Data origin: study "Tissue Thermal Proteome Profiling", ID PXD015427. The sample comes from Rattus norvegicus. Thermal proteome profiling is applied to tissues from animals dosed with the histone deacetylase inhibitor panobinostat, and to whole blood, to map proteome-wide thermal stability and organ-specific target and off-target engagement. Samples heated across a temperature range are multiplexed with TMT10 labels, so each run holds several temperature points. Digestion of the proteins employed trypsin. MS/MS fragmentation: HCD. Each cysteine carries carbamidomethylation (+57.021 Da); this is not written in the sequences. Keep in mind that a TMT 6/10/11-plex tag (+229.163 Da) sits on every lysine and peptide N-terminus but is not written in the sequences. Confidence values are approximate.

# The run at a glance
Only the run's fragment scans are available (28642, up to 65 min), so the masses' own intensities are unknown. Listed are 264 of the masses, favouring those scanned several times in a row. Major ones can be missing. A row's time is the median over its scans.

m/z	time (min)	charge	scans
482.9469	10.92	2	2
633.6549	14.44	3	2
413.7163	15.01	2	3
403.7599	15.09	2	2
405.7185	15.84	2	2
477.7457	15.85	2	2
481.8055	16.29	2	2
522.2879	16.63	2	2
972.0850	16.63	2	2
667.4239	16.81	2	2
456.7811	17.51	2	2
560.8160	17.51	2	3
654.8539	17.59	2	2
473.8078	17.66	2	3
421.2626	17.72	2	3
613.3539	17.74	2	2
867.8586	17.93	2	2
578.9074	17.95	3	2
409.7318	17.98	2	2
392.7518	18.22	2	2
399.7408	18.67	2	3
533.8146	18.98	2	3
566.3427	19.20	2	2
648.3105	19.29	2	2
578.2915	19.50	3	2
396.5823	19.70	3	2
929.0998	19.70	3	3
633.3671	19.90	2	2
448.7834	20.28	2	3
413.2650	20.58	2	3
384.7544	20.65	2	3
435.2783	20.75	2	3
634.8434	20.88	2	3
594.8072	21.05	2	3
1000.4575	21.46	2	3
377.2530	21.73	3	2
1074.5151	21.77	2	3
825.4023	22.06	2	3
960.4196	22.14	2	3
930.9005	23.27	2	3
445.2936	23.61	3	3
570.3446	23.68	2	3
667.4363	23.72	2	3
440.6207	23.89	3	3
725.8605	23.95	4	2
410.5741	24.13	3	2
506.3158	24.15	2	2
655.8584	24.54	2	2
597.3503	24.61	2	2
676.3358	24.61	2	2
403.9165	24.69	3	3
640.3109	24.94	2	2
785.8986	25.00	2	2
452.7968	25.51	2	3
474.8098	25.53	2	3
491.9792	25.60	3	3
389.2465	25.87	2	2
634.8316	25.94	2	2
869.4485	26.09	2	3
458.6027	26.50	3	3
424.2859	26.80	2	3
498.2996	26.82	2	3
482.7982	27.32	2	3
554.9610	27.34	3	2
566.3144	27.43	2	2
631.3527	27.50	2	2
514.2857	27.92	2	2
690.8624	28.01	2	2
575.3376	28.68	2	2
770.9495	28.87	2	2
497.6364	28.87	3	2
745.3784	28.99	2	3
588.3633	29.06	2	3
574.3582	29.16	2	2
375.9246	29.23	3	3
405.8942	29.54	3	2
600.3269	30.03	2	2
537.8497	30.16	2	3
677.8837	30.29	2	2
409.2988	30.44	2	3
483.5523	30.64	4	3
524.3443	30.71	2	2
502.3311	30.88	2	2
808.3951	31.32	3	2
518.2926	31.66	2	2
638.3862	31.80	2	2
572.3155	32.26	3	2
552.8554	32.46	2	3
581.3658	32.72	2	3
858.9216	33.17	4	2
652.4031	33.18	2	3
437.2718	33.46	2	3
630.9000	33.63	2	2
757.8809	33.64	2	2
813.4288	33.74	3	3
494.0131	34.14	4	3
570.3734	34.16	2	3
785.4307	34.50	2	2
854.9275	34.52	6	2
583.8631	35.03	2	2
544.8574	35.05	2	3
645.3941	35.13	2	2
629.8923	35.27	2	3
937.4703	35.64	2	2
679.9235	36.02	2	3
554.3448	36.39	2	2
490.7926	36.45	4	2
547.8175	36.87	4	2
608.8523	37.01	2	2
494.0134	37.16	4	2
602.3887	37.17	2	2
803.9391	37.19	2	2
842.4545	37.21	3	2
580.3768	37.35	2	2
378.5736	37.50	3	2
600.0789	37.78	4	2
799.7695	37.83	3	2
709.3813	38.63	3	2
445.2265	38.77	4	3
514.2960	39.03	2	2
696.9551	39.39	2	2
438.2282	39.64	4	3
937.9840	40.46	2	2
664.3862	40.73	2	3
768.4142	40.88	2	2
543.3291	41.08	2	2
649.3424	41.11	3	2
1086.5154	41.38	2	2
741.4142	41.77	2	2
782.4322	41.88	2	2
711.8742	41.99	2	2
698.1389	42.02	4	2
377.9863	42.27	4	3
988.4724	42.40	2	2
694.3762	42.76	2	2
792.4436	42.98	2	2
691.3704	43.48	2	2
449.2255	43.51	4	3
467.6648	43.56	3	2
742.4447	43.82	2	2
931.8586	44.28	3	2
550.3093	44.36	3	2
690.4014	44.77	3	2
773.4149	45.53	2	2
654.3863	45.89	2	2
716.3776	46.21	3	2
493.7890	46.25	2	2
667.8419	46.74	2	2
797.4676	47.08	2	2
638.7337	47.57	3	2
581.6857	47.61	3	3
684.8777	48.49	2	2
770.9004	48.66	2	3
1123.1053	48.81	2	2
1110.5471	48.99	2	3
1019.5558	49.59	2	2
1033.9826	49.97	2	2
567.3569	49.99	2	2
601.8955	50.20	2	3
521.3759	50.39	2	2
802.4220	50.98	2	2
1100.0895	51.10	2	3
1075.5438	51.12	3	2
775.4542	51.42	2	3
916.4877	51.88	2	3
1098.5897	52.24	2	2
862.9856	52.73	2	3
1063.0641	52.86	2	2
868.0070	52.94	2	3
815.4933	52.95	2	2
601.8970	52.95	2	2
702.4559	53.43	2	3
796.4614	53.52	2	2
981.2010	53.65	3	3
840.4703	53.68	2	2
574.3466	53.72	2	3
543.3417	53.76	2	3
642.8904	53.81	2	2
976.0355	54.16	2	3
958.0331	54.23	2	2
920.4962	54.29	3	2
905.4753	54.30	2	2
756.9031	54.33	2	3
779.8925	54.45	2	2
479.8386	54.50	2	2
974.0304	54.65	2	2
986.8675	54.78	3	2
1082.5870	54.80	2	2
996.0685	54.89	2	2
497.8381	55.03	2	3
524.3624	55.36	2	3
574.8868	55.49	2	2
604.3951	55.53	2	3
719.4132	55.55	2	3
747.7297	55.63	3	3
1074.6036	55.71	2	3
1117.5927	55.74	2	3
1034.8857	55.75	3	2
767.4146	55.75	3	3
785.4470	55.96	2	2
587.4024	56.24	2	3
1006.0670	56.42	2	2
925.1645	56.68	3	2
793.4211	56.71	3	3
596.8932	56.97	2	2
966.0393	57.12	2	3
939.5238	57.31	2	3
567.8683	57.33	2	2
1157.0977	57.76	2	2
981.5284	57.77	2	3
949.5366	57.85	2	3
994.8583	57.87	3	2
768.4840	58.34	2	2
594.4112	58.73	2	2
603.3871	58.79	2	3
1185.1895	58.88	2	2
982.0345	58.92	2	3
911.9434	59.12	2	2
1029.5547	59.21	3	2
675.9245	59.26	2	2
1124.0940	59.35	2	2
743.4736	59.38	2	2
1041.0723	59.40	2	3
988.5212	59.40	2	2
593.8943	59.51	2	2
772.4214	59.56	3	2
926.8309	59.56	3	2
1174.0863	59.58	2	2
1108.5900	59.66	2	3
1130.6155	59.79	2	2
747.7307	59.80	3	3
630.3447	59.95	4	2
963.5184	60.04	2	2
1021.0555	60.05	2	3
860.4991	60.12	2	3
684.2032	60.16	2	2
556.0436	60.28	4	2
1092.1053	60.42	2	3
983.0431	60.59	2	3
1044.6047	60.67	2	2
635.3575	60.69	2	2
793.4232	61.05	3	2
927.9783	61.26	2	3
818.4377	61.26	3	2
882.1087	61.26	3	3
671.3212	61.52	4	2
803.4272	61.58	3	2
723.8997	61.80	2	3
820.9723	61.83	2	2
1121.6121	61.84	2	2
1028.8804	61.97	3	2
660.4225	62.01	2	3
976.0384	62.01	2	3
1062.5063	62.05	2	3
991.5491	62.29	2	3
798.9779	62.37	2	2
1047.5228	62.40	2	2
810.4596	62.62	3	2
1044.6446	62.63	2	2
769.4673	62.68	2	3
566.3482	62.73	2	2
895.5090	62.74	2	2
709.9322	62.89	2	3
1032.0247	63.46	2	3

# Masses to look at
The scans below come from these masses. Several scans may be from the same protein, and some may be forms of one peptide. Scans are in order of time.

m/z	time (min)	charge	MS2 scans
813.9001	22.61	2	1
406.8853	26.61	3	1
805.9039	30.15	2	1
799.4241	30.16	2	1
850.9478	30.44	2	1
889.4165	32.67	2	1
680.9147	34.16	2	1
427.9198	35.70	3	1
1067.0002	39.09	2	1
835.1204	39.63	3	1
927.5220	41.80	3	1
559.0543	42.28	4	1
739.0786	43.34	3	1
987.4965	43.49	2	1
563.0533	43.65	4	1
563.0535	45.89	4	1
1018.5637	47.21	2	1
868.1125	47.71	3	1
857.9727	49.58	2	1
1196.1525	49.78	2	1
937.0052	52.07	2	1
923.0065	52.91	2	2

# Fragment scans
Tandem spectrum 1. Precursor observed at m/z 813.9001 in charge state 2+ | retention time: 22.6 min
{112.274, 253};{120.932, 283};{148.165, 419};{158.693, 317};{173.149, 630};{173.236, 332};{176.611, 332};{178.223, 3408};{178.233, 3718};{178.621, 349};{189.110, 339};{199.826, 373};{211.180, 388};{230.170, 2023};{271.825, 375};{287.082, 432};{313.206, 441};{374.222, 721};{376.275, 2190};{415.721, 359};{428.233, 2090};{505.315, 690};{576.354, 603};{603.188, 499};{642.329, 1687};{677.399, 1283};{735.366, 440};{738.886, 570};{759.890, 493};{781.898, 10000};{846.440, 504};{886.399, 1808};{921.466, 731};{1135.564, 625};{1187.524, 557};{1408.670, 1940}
Putative peptide: M(+15.99)DVDEDTAEK - 90%
Matched peaks:
  781.90 parent-CH4SO++
  376.28 y1
  428.23 b2-CH4SO
  230.17 tag ion
  886.40 b6-CH4SO
  642.33 b4-CH4SO
  677.40 y4
  921.47 y6
  505.32 y2
  1135.56 y8
  576.35 y3
  1187.52 b9-CH4SO

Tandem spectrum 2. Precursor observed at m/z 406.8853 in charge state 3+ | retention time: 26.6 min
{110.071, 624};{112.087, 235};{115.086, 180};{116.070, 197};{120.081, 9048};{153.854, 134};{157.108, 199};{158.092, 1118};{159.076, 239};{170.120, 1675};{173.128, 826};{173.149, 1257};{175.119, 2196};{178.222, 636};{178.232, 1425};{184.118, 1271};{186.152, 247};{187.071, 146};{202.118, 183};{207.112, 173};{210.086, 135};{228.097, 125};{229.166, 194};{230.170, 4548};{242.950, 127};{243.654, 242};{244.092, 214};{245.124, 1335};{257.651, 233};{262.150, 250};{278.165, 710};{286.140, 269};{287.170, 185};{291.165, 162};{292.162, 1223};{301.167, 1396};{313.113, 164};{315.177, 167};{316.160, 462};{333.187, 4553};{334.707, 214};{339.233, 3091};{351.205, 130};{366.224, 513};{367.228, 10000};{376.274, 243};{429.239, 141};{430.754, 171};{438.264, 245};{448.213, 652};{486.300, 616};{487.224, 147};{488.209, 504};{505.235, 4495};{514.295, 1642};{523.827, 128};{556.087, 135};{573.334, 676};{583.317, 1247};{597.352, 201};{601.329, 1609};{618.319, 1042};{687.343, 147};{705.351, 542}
Putative peptide: HFSIGDASR - 99%
Matched peaks:
  367.23 b1
  120.08 imm(F)
  333.19 y3
  230.17 tag ion
  505.24 y5
  339.23 a1
  175.12 y1
  514.30 b2
  601.33 b3
  301.17 b3++
  245.12 y2-NH3
  184.12 b1++
  583.32 b3-H2O
  292.16 b3-H2O++
  158.09 y1-NH3
  618.32 y6
  573.33 a3
  448.21 y4
  110.07 imm(H)
  486.30 a2
  705.35 y7
  488.21 y5-NH3
  316.16 y3-NH3
  286.14 IGD internal
  262.15 y2
  159.08 AS internal
  112.09 imm(R-NH3)
  257.65 b2++
  244.09 GDA internal
  157.11 y1-H2O
  315.18 y3-H2O
  487.22 y5-H2O
  687.34 y7-H2O
  187.07 DA internal

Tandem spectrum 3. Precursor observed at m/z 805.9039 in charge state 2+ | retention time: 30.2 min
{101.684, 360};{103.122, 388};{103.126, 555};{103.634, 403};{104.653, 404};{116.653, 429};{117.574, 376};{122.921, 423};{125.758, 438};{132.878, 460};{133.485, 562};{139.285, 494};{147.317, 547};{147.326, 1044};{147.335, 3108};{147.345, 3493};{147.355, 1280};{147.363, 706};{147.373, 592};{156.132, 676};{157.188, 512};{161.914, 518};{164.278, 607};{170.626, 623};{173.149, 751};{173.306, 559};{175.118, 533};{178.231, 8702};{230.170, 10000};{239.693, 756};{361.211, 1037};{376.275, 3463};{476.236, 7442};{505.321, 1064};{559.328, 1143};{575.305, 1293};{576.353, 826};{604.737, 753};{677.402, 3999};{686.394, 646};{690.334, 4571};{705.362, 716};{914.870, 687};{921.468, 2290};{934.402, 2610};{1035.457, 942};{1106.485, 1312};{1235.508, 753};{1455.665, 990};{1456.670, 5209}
Compared with scan 1, the neutral mass is about 15.99 Da lighter. Shared peaks include that scan's y1, y2, y3, y4 and y6.
Putative peptide: MDVDEDTAEK - 99%
Matched peaks:
  230.17 tag ion
  476.24 b2
  690.33 b4
  677.40 y4
  376.28 y1
  934.40 b6
  921.47 y6
  1106.49 b8
  575.31 b3
  559.33 y3-NH3
  505.32 y2
  361.21 b1
  1035.46 b7
  576.35 y3

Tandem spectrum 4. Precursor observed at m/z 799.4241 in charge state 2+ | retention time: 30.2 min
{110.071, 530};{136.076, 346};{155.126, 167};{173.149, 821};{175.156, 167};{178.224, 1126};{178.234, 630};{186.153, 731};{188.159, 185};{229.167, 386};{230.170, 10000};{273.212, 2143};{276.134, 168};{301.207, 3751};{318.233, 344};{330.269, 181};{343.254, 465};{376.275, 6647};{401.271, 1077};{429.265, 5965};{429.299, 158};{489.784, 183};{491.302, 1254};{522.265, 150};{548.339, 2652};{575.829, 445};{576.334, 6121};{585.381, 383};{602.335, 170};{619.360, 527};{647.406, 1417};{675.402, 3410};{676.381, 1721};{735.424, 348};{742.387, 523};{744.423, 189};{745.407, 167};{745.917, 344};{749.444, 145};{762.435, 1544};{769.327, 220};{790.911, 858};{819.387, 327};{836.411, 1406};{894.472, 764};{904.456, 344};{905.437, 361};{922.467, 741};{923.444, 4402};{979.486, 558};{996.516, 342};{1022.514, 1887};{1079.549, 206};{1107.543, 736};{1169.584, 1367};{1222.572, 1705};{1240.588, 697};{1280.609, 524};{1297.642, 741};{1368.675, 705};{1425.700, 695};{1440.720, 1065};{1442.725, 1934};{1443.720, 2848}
Putative peptide: AQFVSCGQDK - 99%
Matched peaks:
  230.17 tag ion
  376.28 y1
  576.33 b3
  429.27 b2
  923.44 y6
  301.21 b1
  675.40 b4
  548.34 a3
  273.21 a1
  1022.51 y7
  676.38 y4
  1222.57 b9
  762.44 b5
  647.41 a4
  836.41 y5
  1169.58 y8
  491.30 y2
  401.27 a2
  790.91 parent-NH3++
  894.47 a6
  1297.64 y9
  922.47 b6
  1107.54 b8
  979.49 b7
  619.36 y3
  1280.61 y9-NH3
  905.44 b6-NH3
  904.46 b6-H2O
  819.39 y5-NH3
  1079.55 a8
  744.42 b5-H2O
  602.34 y3-NH3
  276.13 QF internal
  745.41 b5-NH3

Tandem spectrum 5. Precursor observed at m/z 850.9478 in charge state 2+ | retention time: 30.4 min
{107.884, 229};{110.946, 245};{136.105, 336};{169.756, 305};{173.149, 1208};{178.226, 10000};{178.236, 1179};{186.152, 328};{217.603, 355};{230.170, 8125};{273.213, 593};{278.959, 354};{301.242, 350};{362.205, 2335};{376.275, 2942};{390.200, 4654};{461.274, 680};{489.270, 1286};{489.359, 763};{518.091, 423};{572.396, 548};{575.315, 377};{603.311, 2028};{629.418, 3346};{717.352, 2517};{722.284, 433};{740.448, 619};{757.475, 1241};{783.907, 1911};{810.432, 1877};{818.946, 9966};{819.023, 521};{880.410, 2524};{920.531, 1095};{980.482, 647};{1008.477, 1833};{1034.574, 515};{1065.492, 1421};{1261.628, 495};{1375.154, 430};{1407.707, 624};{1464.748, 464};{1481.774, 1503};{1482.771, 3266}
Putative peptide: CVNNYQGM(+15.99)LK - 99%
Matched peaks:
  818.95 parent-CH4SO++
  230.17 tag ion
  390.20 b1
  629.42 y4-CH4SO
  376.28 y1
  880.41 b5
  717.35 b4
  362.21 a1
  603.31 b3
  1008.48 b6
  1065.49 b7
  489.27 b2
  757.48 y5-CH4SO
  489.36 y2
  461.27 a2
  980.48 a6
  572.40 y3-CH4SO
  1034.57 y7-CH4SO
  575.32 a3

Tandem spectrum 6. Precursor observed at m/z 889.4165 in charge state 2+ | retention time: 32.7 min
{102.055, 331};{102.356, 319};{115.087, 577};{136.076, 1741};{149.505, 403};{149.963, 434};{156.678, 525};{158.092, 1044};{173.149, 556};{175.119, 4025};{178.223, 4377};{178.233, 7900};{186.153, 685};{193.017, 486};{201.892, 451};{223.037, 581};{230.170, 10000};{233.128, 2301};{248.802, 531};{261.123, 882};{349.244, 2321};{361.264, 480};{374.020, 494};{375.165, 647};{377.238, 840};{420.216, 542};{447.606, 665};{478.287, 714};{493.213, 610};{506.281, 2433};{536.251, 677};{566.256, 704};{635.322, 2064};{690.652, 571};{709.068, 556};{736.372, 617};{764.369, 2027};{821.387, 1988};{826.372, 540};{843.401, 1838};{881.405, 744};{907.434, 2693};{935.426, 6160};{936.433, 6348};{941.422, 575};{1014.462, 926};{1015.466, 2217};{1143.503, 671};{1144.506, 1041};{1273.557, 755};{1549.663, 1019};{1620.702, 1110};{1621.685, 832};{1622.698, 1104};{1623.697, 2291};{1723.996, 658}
Putative peptide: FEEEGNPYYSSAR - 99%
Matched peaks:
  230.17 tag ion
  936.43 b6 isotope
  935.43 b6
  175.12 y1
  907.43 a6
  506.28 b2
  349.24 a1
  1015.47 b7-NH3
  635.32 b3
  764.37 b4
  821.39 b5
  843.40 y7
  136.08 imm(Y)
  158.09 y1-NH3
  1014.46 y9
  377.24 b1
  478.29 a2
  566.26 y5-NH3
  1143.50 y10
  375.17 NPY internal
  736.37 a4
  420.22 y4
  826.37 y7-NH3
  102.06 imm(E)

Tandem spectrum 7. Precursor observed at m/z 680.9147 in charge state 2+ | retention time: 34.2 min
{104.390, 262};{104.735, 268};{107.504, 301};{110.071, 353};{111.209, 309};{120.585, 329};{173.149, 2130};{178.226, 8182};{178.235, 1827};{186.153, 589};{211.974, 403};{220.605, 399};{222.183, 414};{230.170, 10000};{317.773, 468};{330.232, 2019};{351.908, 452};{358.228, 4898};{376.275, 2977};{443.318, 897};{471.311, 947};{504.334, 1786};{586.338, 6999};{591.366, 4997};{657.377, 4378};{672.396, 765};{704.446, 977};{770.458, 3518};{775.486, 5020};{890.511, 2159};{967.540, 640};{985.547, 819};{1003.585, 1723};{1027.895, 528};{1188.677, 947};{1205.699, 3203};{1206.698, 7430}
Putative peptide: QLDAISQK - 99%
Matched peaks:
  230.17 tag ion
  586.34 b3
  775.49 y5
  591.37 y3
  358.23 b1
  657.38 b4
  770.46 b5
  376.28 y1
  890.51 y6
  330.23 a1
  504.33 y2
  704.45 y4
  471.31 b2
  443.32 a2
  985.55 b7
  672.40 parent-NH3++
  967.54 b7-H2O

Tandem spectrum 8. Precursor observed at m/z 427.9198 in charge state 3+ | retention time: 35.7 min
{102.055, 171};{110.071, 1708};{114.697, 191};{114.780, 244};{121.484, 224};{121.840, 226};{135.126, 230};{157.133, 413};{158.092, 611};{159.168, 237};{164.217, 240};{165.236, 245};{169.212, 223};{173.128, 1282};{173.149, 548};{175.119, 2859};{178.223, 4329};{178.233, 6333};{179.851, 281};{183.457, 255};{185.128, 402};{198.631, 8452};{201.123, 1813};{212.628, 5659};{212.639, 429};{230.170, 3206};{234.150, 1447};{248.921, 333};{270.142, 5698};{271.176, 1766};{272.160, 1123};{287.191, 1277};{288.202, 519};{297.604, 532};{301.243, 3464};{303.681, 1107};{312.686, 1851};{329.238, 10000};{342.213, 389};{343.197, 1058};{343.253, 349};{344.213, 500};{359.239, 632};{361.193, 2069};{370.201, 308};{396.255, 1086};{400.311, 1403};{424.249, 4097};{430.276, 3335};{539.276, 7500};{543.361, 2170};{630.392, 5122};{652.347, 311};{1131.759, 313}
Putative peptide: GHDISLAALR - 99%
Matched peaks:
  539.28 b3
  270.14 b3++
  212.63 b2++
  630.39 y6
  424.25 b2
  430.28 y4
  230.17 tag ion
  175.12 y1
  543.36 y5
  361.19 b5-H2O++
  201.12 IS internal
  271.18 y2-NH3
  110.07 imm(H)
  173.13 IS-CO internal
  287.19 b1
  272.16 SLA internal
  396.26 a2
  343.20 SLAA internal
  359.24 y3
  158.09 y1-NH3
  288.20 y2
  157.13 LA-CO internal
  185.13 LA internal
  342.21 y3-NH3
  370.20 b5++

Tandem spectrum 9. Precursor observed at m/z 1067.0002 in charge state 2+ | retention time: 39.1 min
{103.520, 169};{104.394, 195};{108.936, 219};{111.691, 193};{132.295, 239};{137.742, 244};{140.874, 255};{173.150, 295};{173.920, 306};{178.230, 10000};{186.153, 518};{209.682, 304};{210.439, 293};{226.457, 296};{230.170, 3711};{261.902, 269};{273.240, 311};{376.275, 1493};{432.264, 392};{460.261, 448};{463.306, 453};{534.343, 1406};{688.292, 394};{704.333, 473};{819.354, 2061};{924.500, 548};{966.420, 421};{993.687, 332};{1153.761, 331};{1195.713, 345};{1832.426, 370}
Putative peptide: TEEDDFQDFQDASK - 99%
Matched peaks:
  230.17 tag ion
  819.35 b5
  376.28 y1
  534.34 y3
  924.50 y6
  704.33 b4
  463.31 y2
  460.26 b2
  966.42 b6
  432.26 a2

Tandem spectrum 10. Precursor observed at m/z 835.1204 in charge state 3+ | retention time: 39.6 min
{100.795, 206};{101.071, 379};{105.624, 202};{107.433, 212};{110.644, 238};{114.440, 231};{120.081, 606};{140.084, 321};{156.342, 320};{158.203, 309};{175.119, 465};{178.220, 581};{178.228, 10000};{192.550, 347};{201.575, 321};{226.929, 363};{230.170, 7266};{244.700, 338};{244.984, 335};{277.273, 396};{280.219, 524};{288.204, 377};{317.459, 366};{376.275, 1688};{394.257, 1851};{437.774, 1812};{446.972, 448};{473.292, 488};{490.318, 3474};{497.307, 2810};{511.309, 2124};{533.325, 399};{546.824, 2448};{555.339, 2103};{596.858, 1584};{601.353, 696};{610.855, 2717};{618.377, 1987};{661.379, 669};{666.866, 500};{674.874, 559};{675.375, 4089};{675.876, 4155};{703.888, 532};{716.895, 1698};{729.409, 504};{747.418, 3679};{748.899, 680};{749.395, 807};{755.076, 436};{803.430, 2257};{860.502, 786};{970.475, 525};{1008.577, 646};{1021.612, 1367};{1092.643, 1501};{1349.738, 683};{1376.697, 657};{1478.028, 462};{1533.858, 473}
Putative peptide: KAESFAQEM(+15.99)FIEQNK - 99%
Matched peaks:
  230.17 tag ion
  675.88 b8++ isotope
  675.38 b8++
  747.42 y4
  490.32 y2
  610.86 b7++
  546.82 b6++
  511.31 b5++
  618.38 y3
  394.26 b3++
  437.77 b4++
  376.28 y1
  1092.64 b6
  1021.61 b5
  749.40 b9++ isotope
  860.50 y5
  601.35 y3-NH3
  1349.74 b8
  748.90 b9++
  120.08 imm(F)
  729.41 y4-H2O
  666.87 b8-NH3++
  473.29 y2-NH3
  101.07 imm(Q)

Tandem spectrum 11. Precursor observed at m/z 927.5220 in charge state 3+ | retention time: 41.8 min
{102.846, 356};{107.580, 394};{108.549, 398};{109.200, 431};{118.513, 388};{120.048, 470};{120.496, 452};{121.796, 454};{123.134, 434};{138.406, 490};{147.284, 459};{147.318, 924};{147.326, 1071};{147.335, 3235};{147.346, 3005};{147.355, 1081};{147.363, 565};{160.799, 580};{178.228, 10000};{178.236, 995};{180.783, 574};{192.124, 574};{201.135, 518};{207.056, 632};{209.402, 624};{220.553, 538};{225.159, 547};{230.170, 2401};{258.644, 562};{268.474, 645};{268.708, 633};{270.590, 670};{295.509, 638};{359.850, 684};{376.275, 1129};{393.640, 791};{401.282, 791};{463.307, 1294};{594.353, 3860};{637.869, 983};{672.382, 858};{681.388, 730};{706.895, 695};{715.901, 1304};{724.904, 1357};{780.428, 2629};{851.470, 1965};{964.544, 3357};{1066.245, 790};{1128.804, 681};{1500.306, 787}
Putative peptide: KLTAEADSSSPTGILATSESK - 99%
Matched peaks:
  594.35 b7++
  964.54 y7
  780.43 y5
  230.17 tag ion
  851.47 y6
  724.90 b10++
  715.90 b10-H2O++
  463.31 y2
  376.28 y1
  637.87 b8++
  672.38 b9-H2O++
  401.28 b3++
  681.39 b9++

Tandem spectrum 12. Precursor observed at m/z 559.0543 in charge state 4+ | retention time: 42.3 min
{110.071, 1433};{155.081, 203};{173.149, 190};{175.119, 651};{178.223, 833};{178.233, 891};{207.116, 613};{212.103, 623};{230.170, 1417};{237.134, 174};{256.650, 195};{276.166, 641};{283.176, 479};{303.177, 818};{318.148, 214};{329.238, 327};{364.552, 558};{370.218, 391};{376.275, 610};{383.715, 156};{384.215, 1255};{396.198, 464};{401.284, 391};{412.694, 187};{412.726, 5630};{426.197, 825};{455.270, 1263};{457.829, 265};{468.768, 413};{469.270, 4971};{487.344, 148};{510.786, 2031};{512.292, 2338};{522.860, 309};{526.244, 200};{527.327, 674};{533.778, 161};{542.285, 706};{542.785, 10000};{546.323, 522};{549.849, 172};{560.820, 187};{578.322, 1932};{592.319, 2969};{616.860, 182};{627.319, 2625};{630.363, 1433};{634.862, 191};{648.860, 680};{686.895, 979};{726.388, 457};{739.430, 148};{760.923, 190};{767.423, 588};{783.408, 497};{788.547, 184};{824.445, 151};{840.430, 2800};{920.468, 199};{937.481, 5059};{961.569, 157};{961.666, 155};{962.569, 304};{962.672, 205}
Putative peptide: TIDAHGLM(+15.99)VLPGGVDVHTR - 99%
Matched peaks:
  542.79 b8++
  412.73 b6++
  937.48 y9
  469.27 b7++
  592.32 b9++
  840.43 y8
  627.32 y5
  512.29 y4
  110.07 imm(H)
  630.36 b4
  230.17 tag ion
  384.22 b5++
  426.20 PGGVD internal
  648.86 b10++
  175.12 y1
  276.17 y2
  212.10 PGG internal
  207.12 y3++
  767.42 b5
  783.41 y7
  396.20 y3-NH3
  726.39 y6
  318.15 GLM(+15.99) internal
  155.08 PG internal
  256.65 y4++
  237.13 VH internal
  533.78 b8-H2O++
  824.45 b6
  739.43 a5

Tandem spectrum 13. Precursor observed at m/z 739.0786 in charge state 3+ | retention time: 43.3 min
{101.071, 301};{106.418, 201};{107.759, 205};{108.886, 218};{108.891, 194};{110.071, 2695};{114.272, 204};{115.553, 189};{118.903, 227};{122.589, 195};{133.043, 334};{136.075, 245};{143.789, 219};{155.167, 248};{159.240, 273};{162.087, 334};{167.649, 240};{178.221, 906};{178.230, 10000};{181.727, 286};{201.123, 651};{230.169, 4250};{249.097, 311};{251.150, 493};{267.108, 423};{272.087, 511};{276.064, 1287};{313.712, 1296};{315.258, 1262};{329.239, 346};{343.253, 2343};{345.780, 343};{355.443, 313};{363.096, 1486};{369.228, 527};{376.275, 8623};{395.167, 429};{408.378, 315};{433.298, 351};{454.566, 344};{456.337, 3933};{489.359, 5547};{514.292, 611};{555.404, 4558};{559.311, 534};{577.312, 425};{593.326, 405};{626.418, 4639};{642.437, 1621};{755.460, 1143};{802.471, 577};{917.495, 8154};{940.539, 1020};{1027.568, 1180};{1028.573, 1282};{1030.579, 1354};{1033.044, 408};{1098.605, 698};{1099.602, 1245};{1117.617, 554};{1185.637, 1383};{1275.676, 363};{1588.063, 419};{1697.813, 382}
Putative peptide: LLVSCDISASGQEHIK - 99%
Matched peaks:
  376.28 y1
  917.50 b6
  489.36 y2
  626.42 y3
  555.40 b3
  230.17 tag ion
  456.34 b2
  110.07 imm(H)
  343.25 b1
  642.44 b4
  363.10 SCD internal
  1185.64 y9
  1030.58 b7
  313.71 y3++
  276.06 CD internal
  1028.57 y7 isotope
  315.26 a1
  1099.60 b8-H2O
  1027.57 y7
  755.46 y4
  940.54 y6
  1098.61 y8
  201.12 IS internal
  514.29 y7++
  802.47 b5
  1117.62 b8
  369.23 y4-H2O++
  251.15 HI internal
  395.17 QEH internal
  267.11 EH internal
  593.33 y9++
  1275.68 b10
  133.04 imm(C(cam))
  249.10 EH-H2O internal
  101.07 imm(Q)

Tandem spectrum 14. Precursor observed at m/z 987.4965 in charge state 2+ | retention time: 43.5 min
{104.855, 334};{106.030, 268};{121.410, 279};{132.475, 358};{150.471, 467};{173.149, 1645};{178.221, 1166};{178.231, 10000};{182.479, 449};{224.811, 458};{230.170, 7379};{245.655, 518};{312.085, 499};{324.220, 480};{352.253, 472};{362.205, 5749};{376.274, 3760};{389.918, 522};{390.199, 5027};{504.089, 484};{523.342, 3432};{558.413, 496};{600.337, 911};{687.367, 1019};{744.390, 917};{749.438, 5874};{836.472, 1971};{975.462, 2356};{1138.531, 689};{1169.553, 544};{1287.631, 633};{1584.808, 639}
Putative peptide: CPLSGACYSPEFK - 99%
Matched peaks:
  230.17 tag ion
  749.44 y4
  362.21 a1
  390.20 b1
  376.27 y1
  523.34 y2
  975.46 b7
  836.47 y5
  687.37 b4
  744.39 b5
  600.34 b3
  1138.53 b8
  1584.81 y12
  1287.63 y9

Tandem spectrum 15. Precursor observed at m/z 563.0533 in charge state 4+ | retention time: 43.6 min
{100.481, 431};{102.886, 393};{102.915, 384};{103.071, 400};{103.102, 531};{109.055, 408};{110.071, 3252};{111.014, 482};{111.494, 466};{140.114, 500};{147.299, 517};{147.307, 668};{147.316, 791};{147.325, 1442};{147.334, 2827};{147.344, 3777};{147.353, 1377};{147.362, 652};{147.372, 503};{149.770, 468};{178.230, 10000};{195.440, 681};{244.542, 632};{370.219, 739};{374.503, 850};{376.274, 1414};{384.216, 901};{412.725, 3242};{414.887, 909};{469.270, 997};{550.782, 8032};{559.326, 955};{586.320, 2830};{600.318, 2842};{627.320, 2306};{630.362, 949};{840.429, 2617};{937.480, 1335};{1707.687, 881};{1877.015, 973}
Putative peptide: none found

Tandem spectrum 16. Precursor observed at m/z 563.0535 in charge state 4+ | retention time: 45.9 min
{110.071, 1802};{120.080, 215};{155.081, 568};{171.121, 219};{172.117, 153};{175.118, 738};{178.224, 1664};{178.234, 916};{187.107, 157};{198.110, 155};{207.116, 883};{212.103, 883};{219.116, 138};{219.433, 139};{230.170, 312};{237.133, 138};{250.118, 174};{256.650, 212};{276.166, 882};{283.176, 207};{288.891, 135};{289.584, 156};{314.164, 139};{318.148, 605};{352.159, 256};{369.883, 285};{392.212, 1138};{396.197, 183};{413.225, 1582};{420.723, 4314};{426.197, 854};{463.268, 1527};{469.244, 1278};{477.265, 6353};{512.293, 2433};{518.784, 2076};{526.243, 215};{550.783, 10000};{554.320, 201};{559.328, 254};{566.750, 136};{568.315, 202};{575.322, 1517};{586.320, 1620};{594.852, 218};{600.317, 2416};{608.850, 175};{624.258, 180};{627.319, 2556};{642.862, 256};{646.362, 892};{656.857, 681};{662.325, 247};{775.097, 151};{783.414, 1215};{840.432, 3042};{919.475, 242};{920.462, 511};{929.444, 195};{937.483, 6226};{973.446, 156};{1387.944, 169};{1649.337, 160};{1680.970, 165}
Putative peptide: unassigned

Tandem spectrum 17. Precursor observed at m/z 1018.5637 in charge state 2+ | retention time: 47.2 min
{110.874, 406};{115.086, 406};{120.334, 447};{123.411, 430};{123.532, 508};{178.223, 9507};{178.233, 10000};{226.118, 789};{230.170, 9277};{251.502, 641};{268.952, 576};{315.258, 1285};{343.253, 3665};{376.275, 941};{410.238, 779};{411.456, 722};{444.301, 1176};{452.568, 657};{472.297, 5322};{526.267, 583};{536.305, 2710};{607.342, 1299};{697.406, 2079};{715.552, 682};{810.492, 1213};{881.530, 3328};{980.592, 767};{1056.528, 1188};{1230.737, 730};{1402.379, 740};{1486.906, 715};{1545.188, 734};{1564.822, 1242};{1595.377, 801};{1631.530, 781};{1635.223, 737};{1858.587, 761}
Putative peptide: LEPQIAVANTYACK - 99%
Matched peaks:
  230.17 tag ion
  472.30 b2
  343.25 b1
  881.53 b6
  536.31 y2
  697.41 b4
  607.34 y3
  315.26 a1
  1564.82 y12
  810.49 b5
  1056.53 y7
  444.30 a2
  376.28 y1
  410.24 PQIA internal
  980.59 b7

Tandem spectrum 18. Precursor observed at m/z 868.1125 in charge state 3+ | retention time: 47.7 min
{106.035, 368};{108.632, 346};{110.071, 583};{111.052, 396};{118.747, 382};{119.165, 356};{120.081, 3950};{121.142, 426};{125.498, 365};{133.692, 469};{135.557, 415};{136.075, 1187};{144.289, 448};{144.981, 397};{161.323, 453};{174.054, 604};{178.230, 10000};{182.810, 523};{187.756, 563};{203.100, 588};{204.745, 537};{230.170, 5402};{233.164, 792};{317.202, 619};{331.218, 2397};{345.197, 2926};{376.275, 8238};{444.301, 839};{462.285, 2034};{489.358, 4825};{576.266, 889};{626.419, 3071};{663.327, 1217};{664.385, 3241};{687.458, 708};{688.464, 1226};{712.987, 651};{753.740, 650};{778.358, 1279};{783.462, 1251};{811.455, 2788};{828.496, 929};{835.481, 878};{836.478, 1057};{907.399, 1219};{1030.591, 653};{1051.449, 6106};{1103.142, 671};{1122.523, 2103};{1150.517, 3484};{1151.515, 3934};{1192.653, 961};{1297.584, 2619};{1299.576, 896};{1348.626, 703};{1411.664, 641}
Putative peptide: SGAW(+31.99)DESGVFIYTTSNHIK - 85%
Matched peaks:
  376.28 y1
  1051.45 b8
  230.17 tag ion
  489.36 y2
  120.08 imm(F)
  1151.52 b9 isotope
  1150.52 b9
  626.42 y3
  1297.58 b10
  1122.52 a9
  778.36 b5
  907.40 b6
  663.33 b4
  136.08 imm(Y)
  1192.65 y8
  317.20 b1
  203.10 TT internal
  110.07 imm(H)

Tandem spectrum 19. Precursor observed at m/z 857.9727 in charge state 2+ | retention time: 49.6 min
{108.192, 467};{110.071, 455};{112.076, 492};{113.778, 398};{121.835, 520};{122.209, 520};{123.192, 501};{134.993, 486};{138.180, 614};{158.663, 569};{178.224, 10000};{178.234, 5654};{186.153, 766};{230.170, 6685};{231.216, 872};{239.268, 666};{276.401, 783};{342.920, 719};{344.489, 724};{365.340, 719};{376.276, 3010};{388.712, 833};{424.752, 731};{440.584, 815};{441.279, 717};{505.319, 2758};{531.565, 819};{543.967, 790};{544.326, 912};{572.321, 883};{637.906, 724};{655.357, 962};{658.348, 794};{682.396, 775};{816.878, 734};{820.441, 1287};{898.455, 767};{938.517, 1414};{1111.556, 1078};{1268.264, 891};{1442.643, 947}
Putative peptide: not identified

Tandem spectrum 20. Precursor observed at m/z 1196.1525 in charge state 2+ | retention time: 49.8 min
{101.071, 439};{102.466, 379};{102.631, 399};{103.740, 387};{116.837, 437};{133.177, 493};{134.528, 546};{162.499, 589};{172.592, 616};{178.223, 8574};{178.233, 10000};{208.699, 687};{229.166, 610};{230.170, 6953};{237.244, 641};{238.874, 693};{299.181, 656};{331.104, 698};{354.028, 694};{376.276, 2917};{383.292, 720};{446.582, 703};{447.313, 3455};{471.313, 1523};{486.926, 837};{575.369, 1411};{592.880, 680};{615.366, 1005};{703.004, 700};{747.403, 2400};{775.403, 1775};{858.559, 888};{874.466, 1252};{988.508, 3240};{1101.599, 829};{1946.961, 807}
Putative peptide: LQGSCVNISTEDGLLQAK - 99%
Matched peaks:
  230.17 tag ion
  447.31 y2
  988.51 b7
  376.28 y1
  747.40 a5
  775.40 b5
  471.31 b2
  575.37 y3
  874.47 b6
  615.37 b4
  858.56 y6
  1101.60 b8
  101.07 imm(Q)

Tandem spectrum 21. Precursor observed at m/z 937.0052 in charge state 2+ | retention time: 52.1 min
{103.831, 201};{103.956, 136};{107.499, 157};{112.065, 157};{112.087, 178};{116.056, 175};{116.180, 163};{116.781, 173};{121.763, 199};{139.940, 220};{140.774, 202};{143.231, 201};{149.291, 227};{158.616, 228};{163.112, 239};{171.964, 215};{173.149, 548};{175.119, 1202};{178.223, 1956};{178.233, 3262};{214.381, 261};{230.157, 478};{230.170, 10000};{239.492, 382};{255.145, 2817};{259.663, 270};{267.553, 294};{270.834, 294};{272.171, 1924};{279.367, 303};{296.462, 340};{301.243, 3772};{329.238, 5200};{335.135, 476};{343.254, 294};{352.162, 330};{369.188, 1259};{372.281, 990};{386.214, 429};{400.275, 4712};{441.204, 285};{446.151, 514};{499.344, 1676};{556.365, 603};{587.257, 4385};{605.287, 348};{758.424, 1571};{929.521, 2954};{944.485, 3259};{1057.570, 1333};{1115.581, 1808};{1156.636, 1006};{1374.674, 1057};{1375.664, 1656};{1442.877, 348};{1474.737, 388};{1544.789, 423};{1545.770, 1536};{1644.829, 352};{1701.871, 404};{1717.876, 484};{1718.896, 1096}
Putative peptide: VAVGSDADLVIW(+31.99)NPR - 90%
Matched peaks:
  230.17 tag ion
  329.24 b1
  400.28 b2
  587.26 y4-NH3
  301.24 a1
  944.49 b8
  929.52 y7
  255.15 y2-NH3
  272.17 y2
  1115.58 y9
  499.34 b3
  758.42 b6
  1057.57 b9
  369.19 y3-NH3
  175.12 y1
  1374.67 y12
  1156.64 b10
  372.28 a2
  556.37 b4
  386.21 y3
  112.09 imm(R-NH3)

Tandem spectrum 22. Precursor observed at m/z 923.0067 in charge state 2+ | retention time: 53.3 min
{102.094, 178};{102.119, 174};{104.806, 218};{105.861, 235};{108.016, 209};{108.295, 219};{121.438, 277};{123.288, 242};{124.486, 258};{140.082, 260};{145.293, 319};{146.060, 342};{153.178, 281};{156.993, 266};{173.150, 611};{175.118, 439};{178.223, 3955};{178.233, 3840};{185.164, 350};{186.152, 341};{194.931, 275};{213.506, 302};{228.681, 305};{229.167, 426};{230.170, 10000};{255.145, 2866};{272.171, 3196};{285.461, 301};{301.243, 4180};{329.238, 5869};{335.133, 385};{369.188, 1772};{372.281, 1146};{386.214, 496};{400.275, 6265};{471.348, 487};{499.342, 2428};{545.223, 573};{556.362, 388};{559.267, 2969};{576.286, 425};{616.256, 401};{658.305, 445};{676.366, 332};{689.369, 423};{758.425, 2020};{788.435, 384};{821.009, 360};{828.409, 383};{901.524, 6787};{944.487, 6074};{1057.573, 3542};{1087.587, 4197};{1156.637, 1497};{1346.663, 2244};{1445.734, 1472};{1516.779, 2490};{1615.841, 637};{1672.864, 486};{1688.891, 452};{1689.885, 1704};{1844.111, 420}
Relative to scan 21, this peptide measures about 28.00 Da lighter. The peaks in common include scan 21's b4, b6, b8, b9, b10, y1, y2 and y3. Shifted by that mass: scan 21's y7 to 901.52, y9 to 1087.59, y12 to 1346.66.
Putative peptide: VAVGSDADLVIW(+3.99)NPR - 90%
Matched peaks:
  230.17 tag ion
  901.52 y7
  400.28 b2
  944.49 b8
  329.24 b1
  1087.59 y9
  301.24 a1
  1057.57 b9
  272.17 y2
  559.27 y4-NH3
  255.15 y2-NH3
  1516.78 y14
  499.34 b3
  1346.66 y12
  758.43 b6
  369.19 y3-NH3
  1156.64 b10
  1445.73 y13
  372.28 a2
  386.21 y3
  471.35 a3
  175.12 y1
  576.29 y4
  689.37 y5
  556.36 b4
  788.44 y6

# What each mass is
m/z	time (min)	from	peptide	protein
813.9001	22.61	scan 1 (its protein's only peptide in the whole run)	M(+15.99)DVDEDTAEK	Hsd17b7 (rests on one peptide)
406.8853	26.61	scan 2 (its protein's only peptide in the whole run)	HFSIGDASR	Ubl4a (rests on one peptide)
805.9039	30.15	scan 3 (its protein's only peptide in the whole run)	MDVDEDTAEK	Hsd17b7 (rests on one peptide)
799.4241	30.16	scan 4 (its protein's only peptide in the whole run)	AQFVSCGQDK	Eml2 (rests on one peptide)
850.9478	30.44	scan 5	CVNNYQGM(+15.99)LK	Tiprl
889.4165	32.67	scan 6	FEEEGNPYYSSAR	Mccc2
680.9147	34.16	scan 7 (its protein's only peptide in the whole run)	QLDAISQK	Arfgef1 (rests on one peptide)
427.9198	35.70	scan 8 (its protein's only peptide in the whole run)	GHDISLAALR	Dcp1b (rests on one peptide)
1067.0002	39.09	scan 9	TEEDDFQDFQDASK	Synrg
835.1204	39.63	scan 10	KAESFAQEM(+15.99)FIEQNK	Shtn1
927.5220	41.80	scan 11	KLTAEADSSSPTGILATSESK	Shtn1
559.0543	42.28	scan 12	TIDAHGLM(+15.99)VLPGGVDVHTR	Dpysl4
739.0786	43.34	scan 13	LLVSCDISASGQEHIK	Synrg
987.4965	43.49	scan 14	CPLSGACYSPEFK	Copa
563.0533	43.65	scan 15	unknown	-
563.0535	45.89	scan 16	unknown	-
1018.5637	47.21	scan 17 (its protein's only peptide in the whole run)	LEPQIAVANTYACK	Plin2 (rests on one peptide)
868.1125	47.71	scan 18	SGAW(+31.99)DESGVFIYTTSNHIK	Copa
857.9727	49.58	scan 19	unknown	-
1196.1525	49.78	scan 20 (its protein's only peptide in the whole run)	LQGSCVNISTEDGLLQAK	Fam185a (rests on one peptide)
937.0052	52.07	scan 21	VAVGSDADLVIW(+31.99)NPR	Dpysl4
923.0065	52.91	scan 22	VAVGSDADLVIW(+3.99)NPR	Dpysl4

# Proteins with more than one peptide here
- Scans 9 and 13: 2 peptides of Synergin gamma (Synrg, Q9JKC9). These scans cover residues 302-317 and 551-564 of its 1329 residues.
- Scans 10 and 11: 2 peptides of Shootin-1 (Shtn1, A0MZ67). These scans cover residues 230-244 and 485-505 of its 633 residues.
- Scans 12, 21 and 22: 2 peptides of Dihydropyrimidinase-related protein 4 (Dpysl4, Q62951). These scans cover residues 49-67 and 393-407 of its 564 residues.
- Scans 14 and 18: 2 peptides of Coatomer subunit alpha (Copa, G3V6T1). These scans cover residues 535-553 and 1188-1200 of its 1227 residues.